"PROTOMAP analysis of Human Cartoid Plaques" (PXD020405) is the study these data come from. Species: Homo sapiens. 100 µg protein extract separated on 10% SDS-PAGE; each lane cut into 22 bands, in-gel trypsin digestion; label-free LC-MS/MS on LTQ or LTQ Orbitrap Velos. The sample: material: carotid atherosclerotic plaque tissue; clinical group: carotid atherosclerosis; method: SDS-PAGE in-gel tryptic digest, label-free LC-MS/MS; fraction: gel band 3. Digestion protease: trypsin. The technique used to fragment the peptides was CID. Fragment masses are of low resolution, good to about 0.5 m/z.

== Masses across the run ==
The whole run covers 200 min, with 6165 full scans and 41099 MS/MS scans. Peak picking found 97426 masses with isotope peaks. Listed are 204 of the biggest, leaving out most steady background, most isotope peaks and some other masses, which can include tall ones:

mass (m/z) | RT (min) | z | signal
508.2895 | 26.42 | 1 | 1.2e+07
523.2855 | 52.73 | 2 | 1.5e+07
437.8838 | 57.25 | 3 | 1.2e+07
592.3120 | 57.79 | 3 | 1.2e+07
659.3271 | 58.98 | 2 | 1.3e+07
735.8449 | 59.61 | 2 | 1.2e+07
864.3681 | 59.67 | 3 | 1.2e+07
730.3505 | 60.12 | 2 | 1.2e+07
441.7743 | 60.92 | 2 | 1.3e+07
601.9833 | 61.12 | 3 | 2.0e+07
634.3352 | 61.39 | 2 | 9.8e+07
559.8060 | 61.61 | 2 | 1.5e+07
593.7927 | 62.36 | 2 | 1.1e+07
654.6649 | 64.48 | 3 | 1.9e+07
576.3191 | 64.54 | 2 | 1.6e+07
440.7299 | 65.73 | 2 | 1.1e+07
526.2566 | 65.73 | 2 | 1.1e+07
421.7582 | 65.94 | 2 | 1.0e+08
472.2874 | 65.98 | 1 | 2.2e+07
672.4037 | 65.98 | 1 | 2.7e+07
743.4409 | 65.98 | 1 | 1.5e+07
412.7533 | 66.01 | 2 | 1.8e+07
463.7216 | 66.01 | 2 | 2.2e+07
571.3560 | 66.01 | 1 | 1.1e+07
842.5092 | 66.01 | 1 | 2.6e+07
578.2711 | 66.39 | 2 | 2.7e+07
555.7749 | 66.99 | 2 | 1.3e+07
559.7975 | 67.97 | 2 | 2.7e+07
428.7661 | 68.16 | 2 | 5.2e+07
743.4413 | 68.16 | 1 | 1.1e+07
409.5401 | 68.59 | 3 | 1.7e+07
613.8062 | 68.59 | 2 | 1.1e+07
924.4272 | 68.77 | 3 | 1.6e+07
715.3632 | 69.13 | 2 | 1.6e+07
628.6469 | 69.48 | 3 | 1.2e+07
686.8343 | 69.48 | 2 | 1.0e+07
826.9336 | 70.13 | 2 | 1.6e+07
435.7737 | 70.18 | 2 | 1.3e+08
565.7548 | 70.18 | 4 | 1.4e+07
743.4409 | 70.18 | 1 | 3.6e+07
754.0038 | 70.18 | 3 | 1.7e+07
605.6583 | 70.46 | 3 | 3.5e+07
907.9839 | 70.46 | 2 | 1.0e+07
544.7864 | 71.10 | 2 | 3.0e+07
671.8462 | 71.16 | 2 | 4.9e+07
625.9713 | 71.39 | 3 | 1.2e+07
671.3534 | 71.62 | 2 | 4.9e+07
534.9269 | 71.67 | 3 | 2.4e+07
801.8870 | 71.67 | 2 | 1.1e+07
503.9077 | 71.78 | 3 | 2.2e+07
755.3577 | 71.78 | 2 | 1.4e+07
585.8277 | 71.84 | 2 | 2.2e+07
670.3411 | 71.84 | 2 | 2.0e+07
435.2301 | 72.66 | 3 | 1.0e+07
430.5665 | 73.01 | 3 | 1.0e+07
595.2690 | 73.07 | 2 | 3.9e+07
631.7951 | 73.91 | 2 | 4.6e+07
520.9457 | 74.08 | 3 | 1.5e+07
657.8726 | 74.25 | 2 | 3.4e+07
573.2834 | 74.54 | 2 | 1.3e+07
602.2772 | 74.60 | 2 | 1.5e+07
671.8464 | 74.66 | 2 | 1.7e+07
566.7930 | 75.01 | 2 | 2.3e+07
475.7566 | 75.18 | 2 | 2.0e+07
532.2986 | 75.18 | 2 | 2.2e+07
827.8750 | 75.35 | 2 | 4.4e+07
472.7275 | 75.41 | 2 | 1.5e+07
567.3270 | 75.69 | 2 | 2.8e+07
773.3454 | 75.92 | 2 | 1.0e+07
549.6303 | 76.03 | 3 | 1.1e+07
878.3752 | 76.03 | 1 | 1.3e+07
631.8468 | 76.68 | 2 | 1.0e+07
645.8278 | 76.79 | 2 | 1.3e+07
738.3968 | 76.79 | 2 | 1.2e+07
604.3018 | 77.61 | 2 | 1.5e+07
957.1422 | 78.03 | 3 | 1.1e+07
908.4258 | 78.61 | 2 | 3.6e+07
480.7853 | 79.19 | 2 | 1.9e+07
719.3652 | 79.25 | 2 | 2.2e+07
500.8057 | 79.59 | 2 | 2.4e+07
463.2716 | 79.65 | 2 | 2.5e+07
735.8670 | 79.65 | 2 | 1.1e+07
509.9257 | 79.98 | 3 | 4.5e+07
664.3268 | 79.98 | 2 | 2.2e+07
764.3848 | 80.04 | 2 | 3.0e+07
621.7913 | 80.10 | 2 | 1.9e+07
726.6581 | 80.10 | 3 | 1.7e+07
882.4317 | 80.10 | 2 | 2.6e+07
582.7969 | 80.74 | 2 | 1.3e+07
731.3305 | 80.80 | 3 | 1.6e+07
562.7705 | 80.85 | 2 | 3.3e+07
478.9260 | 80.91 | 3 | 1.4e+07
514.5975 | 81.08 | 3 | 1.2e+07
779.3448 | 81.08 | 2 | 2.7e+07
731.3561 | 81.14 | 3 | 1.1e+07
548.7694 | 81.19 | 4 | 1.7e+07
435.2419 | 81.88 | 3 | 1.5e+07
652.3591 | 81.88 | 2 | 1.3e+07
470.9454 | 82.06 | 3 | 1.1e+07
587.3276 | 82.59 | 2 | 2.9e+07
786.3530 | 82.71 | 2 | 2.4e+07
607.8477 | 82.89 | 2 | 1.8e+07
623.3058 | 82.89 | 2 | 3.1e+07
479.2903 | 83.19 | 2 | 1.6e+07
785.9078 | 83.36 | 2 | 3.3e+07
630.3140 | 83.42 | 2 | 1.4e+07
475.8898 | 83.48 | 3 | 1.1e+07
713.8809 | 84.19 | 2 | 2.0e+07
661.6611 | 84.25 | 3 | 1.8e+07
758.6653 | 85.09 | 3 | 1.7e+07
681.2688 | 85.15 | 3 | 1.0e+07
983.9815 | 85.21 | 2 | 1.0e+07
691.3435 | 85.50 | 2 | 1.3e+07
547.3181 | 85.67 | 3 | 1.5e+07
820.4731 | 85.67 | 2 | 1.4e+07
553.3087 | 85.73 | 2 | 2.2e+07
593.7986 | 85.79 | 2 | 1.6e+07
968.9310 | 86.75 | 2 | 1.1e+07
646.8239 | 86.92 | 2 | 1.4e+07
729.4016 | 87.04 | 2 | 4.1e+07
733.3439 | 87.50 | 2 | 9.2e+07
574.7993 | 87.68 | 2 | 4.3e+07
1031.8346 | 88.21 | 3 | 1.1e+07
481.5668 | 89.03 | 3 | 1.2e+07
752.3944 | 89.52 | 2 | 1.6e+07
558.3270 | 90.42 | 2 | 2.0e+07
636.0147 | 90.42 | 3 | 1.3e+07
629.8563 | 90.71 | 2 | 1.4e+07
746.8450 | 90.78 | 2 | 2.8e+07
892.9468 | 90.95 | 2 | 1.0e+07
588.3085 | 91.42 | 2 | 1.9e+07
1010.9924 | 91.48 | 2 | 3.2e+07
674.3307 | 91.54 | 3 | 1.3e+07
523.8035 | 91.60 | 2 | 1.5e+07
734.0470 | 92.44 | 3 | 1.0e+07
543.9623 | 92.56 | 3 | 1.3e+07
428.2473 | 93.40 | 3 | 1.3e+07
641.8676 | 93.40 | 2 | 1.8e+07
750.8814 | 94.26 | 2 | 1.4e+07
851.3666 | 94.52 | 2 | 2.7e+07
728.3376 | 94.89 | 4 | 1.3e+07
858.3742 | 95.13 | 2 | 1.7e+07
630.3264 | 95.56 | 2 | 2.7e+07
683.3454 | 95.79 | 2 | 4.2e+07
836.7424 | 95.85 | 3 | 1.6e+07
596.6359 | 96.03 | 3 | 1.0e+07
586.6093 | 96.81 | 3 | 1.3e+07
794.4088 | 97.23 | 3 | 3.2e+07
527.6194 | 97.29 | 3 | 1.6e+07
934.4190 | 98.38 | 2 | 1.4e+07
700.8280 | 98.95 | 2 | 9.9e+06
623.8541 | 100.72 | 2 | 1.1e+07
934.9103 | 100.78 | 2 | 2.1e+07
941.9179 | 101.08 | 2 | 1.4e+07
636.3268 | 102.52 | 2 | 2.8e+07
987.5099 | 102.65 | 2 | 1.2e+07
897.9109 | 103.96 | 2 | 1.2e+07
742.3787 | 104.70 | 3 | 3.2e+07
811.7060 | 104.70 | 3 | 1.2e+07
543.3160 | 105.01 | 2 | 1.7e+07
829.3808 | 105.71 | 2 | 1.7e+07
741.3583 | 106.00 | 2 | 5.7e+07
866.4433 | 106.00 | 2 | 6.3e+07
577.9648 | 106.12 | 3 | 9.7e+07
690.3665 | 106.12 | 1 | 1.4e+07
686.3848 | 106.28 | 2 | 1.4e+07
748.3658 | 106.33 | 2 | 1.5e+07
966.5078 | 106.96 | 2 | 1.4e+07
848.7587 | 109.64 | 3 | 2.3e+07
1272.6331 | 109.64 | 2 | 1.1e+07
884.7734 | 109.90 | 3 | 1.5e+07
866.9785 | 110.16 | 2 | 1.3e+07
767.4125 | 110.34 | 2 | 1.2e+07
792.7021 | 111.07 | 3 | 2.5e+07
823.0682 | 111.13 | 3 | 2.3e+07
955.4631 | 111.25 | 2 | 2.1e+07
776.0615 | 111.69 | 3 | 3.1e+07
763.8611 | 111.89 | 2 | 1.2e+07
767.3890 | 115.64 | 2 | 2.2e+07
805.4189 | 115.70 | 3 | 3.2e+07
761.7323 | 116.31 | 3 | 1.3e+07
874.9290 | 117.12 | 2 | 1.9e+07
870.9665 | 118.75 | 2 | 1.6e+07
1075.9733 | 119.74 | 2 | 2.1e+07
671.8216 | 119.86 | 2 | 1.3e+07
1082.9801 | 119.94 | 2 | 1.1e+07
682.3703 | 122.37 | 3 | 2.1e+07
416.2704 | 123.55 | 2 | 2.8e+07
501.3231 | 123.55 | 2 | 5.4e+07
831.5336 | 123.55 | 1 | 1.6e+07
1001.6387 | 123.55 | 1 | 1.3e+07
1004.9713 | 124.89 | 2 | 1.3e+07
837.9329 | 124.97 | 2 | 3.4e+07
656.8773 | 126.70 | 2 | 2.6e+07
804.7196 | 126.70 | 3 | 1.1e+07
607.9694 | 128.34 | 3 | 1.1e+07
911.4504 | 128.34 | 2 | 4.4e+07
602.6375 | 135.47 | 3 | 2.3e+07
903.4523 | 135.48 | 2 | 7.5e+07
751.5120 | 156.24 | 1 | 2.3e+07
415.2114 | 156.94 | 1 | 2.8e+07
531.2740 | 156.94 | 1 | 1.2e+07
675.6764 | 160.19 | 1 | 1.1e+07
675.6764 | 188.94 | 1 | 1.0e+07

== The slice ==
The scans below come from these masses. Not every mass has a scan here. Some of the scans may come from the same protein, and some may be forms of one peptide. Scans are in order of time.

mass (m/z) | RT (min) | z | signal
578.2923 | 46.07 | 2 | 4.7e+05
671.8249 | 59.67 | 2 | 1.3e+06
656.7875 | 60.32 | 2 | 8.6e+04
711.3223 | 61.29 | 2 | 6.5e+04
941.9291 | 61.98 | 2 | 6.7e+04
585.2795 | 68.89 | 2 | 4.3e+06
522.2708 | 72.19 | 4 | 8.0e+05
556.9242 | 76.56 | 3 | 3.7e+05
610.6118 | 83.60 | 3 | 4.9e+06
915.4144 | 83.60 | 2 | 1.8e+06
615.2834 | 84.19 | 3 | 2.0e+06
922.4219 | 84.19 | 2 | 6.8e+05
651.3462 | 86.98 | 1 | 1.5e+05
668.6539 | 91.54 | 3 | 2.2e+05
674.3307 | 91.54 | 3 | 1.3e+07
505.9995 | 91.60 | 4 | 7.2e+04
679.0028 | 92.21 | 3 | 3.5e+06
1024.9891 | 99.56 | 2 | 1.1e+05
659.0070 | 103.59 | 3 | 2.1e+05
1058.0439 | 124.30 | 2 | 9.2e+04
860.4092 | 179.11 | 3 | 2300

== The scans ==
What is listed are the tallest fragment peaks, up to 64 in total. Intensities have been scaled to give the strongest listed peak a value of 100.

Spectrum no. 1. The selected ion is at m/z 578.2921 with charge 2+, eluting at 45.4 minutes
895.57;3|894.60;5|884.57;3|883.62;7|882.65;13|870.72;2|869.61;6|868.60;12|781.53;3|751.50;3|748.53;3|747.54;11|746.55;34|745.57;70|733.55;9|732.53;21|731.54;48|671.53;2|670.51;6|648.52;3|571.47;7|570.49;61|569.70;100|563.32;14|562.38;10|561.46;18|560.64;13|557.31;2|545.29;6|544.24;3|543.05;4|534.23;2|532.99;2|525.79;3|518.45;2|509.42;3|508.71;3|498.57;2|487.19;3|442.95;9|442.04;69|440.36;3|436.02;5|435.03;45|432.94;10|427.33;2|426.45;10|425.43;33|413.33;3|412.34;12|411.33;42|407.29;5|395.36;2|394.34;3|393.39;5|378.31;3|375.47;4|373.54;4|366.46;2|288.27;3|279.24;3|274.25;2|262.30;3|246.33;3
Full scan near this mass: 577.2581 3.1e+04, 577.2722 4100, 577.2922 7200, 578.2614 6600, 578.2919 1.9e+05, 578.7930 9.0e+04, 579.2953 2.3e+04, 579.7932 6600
Fragment annotation: none made
Leading candidate: not identified

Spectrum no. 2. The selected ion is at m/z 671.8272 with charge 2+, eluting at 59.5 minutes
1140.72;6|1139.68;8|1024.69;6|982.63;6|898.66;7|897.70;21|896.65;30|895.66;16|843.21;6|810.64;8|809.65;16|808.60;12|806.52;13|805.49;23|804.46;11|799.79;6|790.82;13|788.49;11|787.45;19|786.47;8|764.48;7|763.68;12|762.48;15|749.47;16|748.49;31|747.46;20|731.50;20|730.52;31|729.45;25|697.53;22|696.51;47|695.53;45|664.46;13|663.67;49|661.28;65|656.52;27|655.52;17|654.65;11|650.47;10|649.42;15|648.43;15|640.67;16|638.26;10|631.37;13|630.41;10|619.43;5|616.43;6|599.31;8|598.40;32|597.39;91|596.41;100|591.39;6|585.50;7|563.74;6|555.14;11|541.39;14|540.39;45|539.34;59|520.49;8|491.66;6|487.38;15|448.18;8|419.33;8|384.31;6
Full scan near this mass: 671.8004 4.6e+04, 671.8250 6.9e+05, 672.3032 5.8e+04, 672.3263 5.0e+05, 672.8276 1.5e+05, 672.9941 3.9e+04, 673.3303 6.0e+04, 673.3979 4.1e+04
Fragment annotation: 539.34 y5; 596.41 y6; 695.53 y7; 808.60 y8; 895.66 y9; 448.18 b5; 648.43 b7; 747.46 b8; 804.46 b9; 630.41 b7-H2O; 729.45 b8-H2O; 786.47 b9-H2O
Leading candidate: GM[+15.9949]DGASIVGPP[+15.9949]GPR - very low, 35%
Protein: Collagen alpha-1(XV) chain (COL15A1, P39059), if the peptide is right

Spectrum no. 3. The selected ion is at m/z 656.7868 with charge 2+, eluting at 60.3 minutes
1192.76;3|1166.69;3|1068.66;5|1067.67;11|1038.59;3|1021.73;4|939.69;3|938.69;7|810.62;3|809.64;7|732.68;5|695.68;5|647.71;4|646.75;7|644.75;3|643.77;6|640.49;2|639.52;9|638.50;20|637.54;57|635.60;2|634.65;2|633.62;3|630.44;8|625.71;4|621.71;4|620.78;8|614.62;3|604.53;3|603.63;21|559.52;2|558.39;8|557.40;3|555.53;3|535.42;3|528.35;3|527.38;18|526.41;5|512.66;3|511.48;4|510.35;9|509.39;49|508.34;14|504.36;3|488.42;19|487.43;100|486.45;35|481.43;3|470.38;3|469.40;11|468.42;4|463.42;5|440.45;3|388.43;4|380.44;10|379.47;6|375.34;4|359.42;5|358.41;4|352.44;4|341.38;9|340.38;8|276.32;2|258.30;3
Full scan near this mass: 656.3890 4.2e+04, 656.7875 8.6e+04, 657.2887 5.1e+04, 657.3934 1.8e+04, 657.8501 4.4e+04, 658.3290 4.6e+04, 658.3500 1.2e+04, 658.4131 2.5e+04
Fragment annotation: 388.43 y3; 535.42 y4; 695.68 y5; 809.64 y6; 938.69 y7; 1067.67 y8; 375.34 b3; 504.36 b4; 1038.59 b8; 1166.69 b9; 258.30 y2-NH3; 486.45 b4-H2O; 810.62 y6 isotope; 939.69 y7 isotope; 1068.66 y8 isotope
Leading candidate: C[+71.0371]AEENC[+57.0215]FIQK - low, 40%
Protein: Complement C3 (C3, P01024), if the peptide is right

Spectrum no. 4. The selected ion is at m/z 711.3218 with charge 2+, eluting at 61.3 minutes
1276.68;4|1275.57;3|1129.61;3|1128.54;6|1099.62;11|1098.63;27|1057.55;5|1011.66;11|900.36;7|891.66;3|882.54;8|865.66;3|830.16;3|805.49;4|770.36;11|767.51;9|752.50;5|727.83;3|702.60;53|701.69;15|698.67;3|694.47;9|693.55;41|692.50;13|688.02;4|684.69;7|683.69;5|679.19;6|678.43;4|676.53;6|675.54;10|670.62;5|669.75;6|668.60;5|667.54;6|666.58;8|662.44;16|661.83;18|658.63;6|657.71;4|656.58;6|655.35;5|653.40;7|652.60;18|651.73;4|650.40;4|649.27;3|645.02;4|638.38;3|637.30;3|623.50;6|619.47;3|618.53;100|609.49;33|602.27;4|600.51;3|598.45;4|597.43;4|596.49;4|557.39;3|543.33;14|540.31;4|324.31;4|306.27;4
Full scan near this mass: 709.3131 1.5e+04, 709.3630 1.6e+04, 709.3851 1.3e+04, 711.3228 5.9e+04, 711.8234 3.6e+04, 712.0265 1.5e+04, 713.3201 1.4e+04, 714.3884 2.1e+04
Fragment annotation: 652.60 y5; 767.51 y6; 882.54 y7; 1011.66 y8; 1098.63 y9; 618.53 y10++; 661.83 y11++; 324.31 b3; 540.31 b5; 655.35 b6; 770.36 b7; 1057.55 b9; 1128.54 b10; 1275.57 b11; 609.49 y10-H2O++; 306.27 b3-H2O; 637.30 b6-H2O; 752.50 b7-H2O; 702.60 p-H2O++; 1099.62 y9 isotope; 1129.61 b10 isotope
Leading candidate: VSHSEDDC[+71.0371]LAFK - moderate, 75%
Protein: Complement C3 (C3, P01024), if the peptide is right

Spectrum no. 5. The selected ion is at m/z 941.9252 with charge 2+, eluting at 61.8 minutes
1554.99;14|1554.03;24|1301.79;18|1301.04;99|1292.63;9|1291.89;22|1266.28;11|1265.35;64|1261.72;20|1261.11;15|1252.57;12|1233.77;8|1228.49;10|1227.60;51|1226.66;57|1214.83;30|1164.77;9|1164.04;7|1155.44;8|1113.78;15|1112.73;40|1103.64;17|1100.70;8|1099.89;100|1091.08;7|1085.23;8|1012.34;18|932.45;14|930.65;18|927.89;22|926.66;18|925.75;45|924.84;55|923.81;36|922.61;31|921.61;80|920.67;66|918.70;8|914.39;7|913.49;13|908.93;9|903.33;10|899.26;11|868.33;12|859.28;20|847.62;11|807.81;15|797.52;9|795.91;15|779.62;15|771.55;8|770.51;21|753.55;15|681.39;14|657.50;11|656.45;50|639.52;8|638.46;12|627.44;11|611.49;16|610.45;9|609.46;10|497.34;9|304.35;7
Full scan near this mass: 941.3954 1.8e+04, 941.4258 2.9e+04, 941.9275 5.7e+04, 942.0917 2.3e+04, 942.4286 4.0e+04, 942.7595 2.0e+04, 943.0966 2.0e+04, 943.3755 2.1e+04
Fragment annotation: none made
Leading candidate: unknown

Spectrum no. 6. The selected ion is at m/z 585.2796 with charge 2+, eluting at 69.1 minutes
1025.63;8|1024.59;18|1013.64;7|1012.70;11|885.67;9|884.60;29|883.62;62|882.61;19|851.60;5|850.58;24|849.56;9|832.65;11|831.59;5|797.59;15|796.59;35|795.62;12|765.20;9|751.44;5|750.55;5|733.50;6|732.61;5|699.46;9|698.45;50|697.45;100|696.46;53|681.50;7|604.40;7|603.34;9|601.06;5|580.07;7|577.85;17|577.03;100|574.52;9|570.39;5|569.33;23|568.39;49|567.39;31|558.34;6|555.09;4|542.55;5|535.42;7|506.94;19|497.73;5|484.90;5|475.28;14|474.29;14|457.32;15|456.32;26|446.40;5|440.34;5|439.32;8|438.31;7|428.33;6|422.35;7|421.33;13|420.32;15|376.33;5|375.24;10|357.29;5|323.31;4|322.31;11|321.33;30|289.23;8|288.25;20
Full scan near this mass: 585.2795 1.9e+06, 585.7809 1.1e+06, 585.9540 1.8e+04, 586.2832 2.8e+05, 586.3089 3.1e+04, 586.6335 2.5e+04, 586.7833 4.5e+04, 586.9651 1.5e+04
Fragment annotation: 321.33 y2; 420.32 y3; 567.39 y4; 696.46 y5; 795.62 y6; 882.61 y7; 288.25 b3; 375.24 b4; 474.29 b5; 603.34 b6; 750.55 b7; 849.56 b8; 357.29 b4-H2O; 456.32 b5-H2O; 831.59 b8-H2O; 446.40 a5
Leading candidate: TGESVEFVC[+71.0371]K - moderate, 75%
Protein: Complement factor H (CFH, P08603), if the peptide is right

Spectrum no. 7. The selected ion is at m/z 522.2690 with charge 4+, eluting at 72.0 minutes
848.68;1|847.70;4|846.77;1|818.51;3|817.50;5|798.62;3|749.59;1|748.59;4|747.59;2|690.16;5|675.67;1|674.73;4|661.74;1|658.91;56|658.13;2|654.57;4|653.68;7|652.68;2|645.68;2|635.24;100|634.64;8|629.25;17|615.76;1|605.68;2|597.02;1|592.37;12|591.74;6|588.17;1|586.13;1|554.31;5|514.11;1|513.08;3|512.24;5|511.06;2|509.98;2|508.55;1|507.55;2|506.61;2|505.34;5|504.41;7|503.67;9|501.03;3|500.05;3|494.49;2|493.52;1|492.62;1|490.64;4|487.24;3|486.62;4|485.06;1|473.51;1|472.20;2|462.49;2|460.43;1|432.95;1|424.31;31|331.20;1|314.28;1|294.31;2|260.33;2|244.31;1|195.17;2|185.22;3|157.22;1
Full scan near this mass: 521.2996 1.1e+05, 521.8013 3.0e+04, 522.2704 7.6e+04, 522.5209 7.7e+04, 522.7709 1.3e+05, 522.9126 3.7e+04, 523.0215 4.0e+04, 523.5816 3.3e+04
Fragment annotation: 817.50 b7; 635.24 y12++ or b11++
Leading candidate: FISELARYSNSE[+14.0157]VVTGSGR - very low, 35%; else FISELARYSNSEVVTGSGR[+14.0157] - very low, 10%
Localization is not certain.
Protein: Cytoplasmic FMR1-interacting protein 1 (CYFIP1, Q7L576), if the peptide is right

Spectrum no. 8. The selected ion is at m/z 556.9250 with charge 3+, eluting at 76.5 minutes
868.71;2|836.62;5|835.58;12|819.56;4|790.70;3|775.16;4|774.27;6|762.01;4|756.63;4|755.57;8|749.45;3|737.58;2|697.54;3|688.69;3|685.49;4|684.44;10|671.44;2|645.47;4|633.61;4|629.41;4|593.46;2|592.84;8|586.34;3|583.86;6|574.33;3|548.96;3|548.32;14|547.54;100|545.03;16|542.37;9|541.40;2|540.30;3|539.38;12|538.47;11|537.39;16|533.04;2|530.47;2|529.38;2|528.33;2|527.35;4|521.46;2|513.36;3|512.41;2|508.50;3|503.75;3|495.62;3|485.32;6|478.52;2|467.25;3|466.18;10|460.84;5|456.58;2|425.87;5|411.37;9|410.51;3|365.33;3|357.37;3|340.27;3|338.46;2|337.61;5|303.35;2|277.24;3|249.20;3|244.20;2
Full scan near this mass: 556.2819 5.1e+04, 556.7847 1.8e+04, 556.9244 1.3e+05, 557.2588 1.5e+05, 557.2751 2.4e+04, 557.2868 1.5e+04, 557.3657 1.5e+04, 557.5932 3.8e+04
Fragment annotation: 574.33 y4; 645.47 y5; 819.56 y6; 542.37 y8++; 592.84 y9++; 485.32 b5; 586.34 b6; 749.45 b7; 539.38 b10-H2O++
Leading candidate: AGEQVTYTC[+71.0371]ATYYK - low, 40%
Protein: Complement factor H (CFH, P08603), if the peptide is right

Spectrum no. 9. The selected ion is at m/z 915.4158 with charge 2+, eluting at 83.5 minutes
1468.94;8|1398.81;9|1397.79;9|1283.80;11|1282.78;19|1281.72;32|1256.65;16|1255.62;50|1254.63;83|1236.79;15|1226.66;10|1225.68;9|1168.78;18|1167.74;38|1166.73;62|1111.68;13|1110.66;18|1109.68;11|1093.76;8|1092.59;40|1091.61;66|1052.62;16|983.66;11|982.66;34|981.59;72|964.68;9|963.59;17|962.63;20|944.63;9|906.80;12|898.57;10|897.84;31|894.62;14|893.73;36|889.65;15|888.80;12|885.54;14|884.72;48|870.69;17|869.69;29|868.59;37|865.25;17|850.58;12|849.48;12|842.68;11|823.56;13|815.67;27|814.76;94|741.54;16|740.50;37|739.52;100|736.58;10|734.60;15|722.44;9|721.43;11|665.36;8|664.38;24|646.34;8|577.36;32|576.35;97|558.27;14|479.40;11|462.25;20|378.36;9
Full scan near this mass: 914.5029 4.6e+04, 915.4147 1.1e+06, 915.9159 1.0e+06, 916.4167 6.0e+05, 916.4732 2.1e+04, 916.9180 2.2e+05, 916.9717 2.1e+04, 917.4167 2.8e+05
Fragment annotation: 378.36 y3; 479.40 y4; 576.35 y5; 739.52 y6; 868.59 y7; 981.59 y8; 1109.68 y9; 1166.73 y10; 1281.72 y11; 734.60 y12++; 814.76 y13++; 865.25 y14++; 664.38 b5; 721.43 b6; 849.48 b7; 962.63 b8; 1091.61 b9; 1254.63 b10; 842.68 b14++; 646.34 b5-H2O; 944.63 b8-H2O; 1226.66 a10; 906.80 p-H2O++; 577.36 y5 isotope; 665.36 b5 isotope; 740.50 y6 isotope; 982.66 y8 isotope; 1092.59 b9 isotope; 1167.74 y10 isotope; 1255.62 b10 isotope; 1282.78 y11 isotope
Leading candidate: TTC[+57.0215]WDGKLEYPTC[+57.0215]AK - very high, 99%
Protein: Complement factor H (CFH, P08603) (or a close relative)

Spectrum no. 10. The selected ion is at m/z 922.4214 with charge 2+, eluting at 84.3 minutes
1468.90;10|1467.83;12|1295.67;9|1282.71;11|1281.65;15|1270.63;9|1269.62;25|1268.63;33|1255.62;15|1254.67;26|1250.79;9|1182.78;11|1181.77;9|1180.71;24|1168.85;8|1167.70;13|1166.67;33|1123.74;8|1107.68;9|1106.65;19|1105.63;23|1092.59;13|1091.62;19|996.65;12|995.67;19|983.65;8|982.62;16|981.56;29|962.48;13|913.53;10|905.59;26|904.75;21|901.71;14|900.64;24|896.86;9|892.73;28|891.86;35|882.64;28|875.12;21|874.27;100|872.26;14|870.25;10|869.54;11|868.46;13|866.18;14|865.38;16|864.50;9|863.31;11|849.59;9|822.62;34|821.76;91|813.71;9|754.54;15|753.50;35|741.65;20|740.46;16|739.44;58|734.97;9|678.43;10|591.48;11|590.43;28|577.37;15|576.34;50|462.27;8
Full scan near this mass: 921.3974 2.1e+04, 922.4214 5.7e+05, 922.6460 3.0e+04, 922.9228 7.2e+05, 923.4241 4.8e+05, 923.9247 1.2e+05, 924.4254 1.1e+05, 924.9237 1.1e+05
Relative to scan 9, the neutral mass is about 14.01 Da heavier. The peaks in common include scan 9's b8, y5 and y6. Shifted by that mass: that scan's b9 to 1105.63, b10 to 1268.63, y7 to 882.64, y8 to 995.67, y9 to 1123.74.
Fragment annotation: 576.34 y5; 739.44 y6; 882.64 y7; 995.67 y8; 1123.74 y9; 1180.71 y10; 1295.67 y11; 741.65 y12++; 821.76 y13++; 872.26 y14++; 962.48 b8; 1105.63 b9; 1268.63 b10; 462.27 y4-NH3; 849.59 b7 or b14++; 913.53 p-H2O++; 577.37 y5 isotope; 740.46 y6 isotope; 996.65 y8 isotope; 1181.77 y10 isotope; 1269.62 b10 isotope
Leading candidate: TTC[+57.0215]WDGKLE[+14.0157]YPTC[+57.0215]AK - low, 60%; else TTC[+57.0215]WD[+14.0157]GKLEYPTC[+57.0215]AK - very low, 20%
Localization is not certain.
Protein: Complement factor H (CFH, P08603) (or a close relative)

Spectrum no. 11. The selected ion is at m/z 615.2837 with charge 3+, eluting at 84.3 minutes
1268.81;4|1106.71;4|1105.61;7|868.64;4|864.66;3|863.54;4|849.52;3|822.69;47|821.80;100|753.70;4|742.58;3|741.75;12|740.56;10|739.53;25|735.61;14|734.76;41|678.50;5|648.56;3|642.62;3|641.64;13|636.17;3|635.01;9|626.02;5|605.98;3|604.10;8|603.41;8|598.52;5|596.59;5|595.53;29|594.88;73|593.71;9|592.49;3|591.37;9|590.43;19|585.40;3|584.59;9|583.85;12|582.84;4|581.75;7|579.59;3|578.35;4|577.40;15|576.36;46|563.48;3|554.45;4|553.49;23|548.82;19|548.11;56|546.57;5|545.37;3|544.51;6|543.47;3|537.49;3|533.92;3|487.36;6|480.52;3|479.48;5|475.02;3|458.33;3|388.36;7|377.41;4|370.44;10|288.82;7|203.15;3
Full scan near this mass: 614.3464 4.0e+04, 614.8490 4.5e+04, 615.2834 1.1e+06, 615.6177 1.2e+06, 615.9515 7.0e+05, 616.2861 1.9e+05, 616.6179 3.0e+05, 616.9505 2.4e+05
Fragment annotation: none made
Leading candidate: unidentified

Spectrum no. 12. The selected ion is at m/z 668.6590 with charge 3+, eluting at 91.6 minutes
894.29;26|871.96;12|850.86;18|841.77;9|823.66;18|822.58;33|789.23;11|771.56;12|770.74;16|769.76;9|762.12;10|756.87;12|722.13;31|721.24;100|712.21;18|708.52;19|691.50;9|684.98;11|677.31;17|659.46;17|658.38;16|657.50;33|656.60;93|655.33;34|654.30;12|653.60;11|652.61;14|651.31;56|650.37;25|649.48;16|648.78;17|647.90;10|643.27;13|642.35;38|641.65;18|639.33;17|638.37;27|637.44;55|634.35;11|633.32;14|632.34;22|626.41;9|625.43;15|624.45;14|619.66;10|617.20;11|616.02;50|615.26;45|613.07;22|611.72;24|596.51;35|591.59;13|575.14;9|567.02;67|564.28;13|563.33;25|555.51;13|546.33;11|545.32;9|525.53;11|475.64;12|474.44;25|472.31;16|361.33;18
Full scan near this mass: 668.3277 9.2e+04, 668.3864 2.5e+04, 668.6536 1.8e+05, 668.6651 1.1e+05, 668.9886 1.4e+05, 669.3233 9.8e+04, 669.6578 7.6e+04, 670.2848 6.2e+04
Fragment annotation: none made
Leading candidate: unknown

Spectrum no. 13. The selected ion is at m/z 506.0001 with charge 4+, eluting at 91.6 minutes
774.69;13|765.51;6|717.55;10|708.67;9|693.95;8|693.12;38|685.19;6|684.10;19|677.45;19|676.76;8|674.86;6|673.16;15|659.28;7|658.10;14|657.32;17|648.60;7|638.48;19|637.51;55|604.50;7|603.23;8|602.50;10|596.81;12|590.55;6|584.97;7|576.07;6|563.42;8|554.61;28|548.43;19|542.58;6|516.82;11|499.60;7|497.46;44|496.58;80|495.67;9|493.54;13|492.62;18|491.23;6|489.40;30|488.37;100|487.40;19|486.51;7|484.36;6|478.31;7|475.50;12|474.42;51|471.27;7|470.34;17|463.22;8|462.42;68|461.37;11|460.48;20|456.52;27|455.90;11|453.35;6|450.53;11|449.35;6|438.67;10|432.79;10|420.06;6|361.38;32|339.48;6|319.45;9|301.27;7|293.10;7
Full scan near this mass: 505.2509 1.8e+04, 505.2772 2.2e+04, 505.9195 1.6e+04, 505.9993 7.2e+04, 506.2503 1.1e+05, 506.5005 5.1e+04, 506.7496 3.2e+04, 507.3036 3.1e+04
Fragment annotation: 361.38 y3; 474.42 y4; 637.51 y5; 319.45 y5++; 708.67 y6; 576.07 y10++; 673.16 y12++; 563.42 b5; 677.45 b6; 693.12 b13++; 774.69 b14++; 684.10 b13-H2O++; 475.50 y4 isotope; 638.48 y5 isotope
Leading candidate: DTSC[+57.0215]VNPPTVQNAYIVSR - very high, 99%
Protein: Complement factor H (CFH, P08603)

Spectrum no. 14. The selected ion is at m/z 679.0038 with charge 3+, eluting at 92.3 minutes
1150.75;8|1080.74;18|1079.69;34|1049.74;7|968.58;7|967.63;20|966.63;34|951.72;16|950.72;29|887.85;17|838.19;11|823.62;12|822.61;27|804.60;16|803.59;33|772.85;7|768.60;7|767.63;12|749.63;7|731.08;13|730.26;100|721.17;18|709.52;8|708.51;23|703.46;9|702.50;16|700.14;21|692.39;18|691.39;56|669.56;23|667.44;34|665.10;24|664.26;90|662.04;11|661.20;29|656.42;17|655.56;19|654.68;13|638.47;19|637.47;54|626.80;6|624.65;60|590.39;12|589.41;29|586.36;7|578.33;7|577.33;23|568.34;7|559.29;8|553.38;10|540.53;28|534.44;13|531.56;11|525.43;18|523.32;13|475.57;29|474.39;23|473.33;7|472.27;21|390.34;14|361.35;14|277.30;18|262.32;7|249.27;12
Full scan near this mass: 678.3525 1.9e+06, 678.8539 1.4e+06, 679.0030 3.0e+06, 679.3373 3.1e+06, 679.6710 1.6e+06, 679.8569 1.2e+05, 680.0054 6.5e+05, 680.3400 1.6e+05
Against scan 13, the neutral mass is about 14.02 Da heavier. Shared peaks include that scan's y3, y4, y5 and y6. Moved by the same mass, divided by the ion's charge: scan 13's b5 to 577.33, b6 to 691.39, b13++ to 700.14.
Fragment annotation: 262.32 y2; 361.35 y3; 474.39 y4; 637.47 y5; 708.51 y6; 822.61 y7; 950.72 y8; 1049.74 y9; 525.43 y9++; 1150.75 y10; 624.65 y11++; 730.26 y13++; 577.33 b5; 691.39 b6; 664.26 b12++; 700.14 b13++; 838.19 b15++; 887.85 b16++; 721.17 y13-H2O++; 559.29 b5-H2O; 534.44 b10-H2O++; 655.56 b12-H2O++; 578.33 b5 isotope; 638.47 y5 isotope; 692.39 b6 isotope; 709.52 y6 isotope; 823.62 y7 isotope; 951.72 y8 isotope
Leading candidate: DTSC[+71.0371]VNPPTVQNAYIVSR - moderate, 70%
Protein: Complement factor H (CFH, P08603), if the peptide is right

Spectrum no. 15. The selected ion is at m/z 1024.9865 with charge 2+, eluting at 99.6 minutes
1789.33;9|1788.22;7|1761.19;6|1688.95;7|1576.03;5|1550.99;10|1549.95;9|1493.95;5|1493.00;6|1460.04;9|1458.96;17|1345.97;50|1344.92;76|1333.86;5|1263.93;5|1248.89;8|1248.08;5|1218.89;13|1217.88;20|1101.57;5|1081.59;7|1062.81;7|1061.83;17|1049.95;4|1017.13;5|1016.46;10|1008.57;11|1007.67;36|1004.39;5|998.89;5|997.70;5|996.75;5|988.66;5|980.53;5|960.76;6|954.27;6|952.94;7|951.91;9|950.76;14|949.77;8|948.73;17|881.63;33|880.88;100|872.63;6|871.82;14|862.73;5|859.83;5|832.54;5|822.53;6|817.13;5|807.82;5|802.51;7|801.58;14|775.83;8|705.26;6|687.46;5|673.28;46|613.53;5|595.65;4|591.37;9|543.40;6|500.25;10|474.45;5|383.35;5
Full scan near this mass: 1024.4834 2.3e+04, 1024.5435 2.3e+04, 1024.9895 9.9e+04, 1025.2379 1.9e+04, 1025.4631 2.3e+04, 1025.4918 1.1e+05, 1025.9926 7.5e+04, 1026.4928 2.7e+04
Against scan 13, this peptide measures about 27.99 Da heavier. Recurring here: that scan's y4 and y12++. Moved by the same mass: scan 13's b5 to 591.37, b6 to 705.26.
Fragment annotation: 474.45 y4; 822.53 y7; 950.76 y8; 1344.92 y12; 673.28 y12++; 1458.96 y13; 859.83 y15++; 591.37 b5; 705.26 b6; 1576.03 b14; 1688.95 b15; 687.46 b6-H2O; 881.63 b8-H2O; 1081.59 b10-H2O; 1016.46 p-H2O++; 951.91 y8 isotope; 1345.97 y12 isotope; 1460.04 y13 isotope
Leading candidate: [+27.9949]-DTSC[+57.0215]VNPPTVQNAYIVSR - moderate, 75%
Protein: Complement factor H (CFH, P08603), if the peptide is right

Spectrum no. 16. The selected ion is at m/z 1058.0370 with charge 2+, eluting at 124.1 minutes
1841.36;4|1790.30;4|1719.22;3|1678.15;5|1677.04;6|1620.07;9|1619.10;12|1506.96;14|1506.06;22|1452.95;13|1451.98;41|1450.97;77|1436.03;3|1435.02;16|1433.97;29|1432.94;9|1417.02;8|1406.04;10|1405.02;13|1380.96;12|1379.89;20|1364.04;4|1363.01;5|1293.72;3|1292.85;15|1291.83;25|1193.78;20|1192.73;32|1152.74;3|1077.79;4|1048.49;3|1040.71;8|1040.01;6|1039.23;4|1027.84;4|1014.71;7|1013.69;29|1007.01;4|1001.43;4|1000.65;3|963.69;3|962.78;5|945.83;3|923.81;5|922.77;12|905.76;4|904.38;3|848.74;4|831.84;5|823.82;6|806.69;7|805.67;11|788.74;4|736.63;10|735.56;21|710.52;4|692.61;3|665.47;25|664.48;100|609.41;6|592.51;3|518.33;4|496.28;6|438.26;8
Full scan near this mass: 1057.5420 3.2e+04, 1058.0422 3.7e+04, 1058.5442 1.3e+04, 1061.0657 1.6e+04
Fragment annotation: 438.26 y3; 664.48 y5; 735.56 y6; 848.74 y7; 962.78 y8; 1077.79 y9; 1192.73 y10; 1291.83 y11; 1405.02 y12; 1506.06 y13; 1619.10 y14; 1000.65 y18++; 609.41 b6; 710.52 b7; 823.82 b8; 922.77 b9; 1152.74 b11; 1379.89 b13; 1450.97 b14; 1677.04 b16; 592.51 b6-NH3; 692.61 b7-H2O; 805.67 b8-H2O; 905.76 b9-NH3; 1363.01 b13-NH3; 1432.94 b14-H2O; 1433.97 b14-NH3; 665.47 y5 isotope; 736.63 y6 isotope; 923.81 b9 isotope; 963.69 y8 isotope; 1193.78 y10 isotope; 1292.85 y11 isotope; 1364.04 b13-NH3 isotope; 1380.96 b13 isotope; 1406.04 y12 isotope; 1435.02 b14-NH3 isotope; 1451.98 b14 isotope; 1506.96 y13 isotope; 1620.07 y14 isotope; 1678.15 b16 isotope
Leading candidate: NPNAVLTLVDDNLAPEYQK selected as M+1 - low, 55%; else NPNAVLTLVDDN[+0.9840]LAPEYQK - very low, 30%
The 1 Da shift has two readings: isotope or deamidation.
Protein: Ras GTPase-activating-like protein IQGAP2 (IQGAP2, Q13576)

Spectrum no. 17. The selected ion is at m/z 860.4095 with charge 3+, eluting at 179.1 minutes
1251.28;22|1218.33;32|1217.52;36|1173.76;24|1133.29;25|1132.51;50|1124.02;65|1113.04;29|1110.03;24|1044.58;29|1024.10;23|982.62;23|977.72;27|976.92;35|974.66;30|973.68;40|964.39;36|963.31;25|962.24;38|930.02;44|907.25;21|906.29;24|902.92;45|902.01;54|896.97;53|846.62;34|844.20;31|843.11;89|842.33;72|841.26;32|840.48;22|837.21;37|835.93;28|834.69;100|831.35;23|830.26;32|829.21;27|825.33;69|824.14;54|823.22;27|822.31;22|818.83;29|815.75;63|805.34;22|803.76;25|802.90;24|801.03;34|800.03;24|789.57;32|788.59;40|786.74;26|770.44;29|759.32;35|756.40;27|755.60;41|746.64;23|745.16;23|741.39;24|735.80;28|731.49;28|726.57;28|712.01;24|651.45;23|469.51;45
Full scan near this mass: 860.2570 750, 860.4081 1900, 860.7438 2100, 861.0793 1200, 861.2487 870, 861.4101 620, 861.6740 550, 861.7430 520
Fragment annotation: none made
Leading candidate: no peptide assigned

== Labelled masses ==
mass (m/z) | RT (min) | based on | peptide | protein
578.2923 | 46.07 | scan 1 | unknown | -
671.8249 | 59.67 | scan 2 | GM[+15.9949]DGASIVGPP[+15.9949]GPR (only a guess) | COL15A1, if the peptide is right
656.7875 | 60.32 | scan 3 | C[+71.0371]AEENC[+57.0215]FIQK (only a guess) | C3, if the peptide is right
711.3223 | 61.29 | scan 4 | VSHSEDDC[+71.0371]LAFK (uncertain) | C3, if the peptide is right
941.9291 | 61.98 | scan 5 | unknown | -
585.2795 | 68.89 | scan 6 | TGESVEFVC[+71.0371]K (uncertain) | CFH, if the peptide is right
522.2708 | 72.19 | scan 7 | FISELARYSNSE[+14.0157]VVTGSGR (only a guess) | CYFIP1, if the peptide is right
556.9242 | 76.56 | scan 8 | AGEQVTYTC[+71.0371]ATYYK (only a guess) | CFH, if the peptide is right
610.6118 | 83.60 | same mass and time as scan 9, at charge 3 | TTC[+57.0215]WDGKLEYPTC[+57.0215]AK | CFH (or a close relative)
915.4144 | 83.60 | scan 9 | TTC[+57.0215]WDGKLEYPTC[+57.0215]AK | CFH (or a close relative)
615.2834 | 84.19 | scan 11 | unknown | -
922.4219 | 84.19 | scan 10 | TTC[+57.0215]WDGKLE[+14.0157]YPTC[+57.0215]AK (site uncertain) | CFH (or a close relative)
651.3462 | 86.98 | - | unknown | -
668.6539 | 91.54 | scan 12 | unknown | -
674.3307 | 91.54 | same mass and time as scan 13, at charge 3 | DTSC[+57.0215]VNPPTVQNAYIVSR | CFH
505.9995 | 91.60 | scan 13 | DTSC[+57.0215]VNPPTVQNAYIVSR | CFH
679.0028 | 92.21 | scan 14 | DTSC[+71.0371]VNPPTVQNAYIVSR (uncertain) | CFH, if the peptide is right
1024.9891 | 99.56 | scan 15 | [+27.9949]-DTSC[+57.0215]VNPPTVQNAYIVSR (uncertain) | CFH, if the peptide is right
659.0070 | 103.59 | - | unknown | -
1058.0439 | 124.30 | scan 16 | NPNAVLTLVDDNLAPEYQK selected as M+1 (uncertain) | IQGAP2
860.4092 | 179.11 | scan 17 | unknown | -

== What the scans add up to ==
- Scans 9, 10 and 13: 2 peptides of Complement factor H (CFH, P08603). These scans cover residues 1045-1062 and 1216-1230 of its 1231 residues. 1 of the peptides could also come from a close relative. Scans 6, 8, 14 and 15 may belong here too.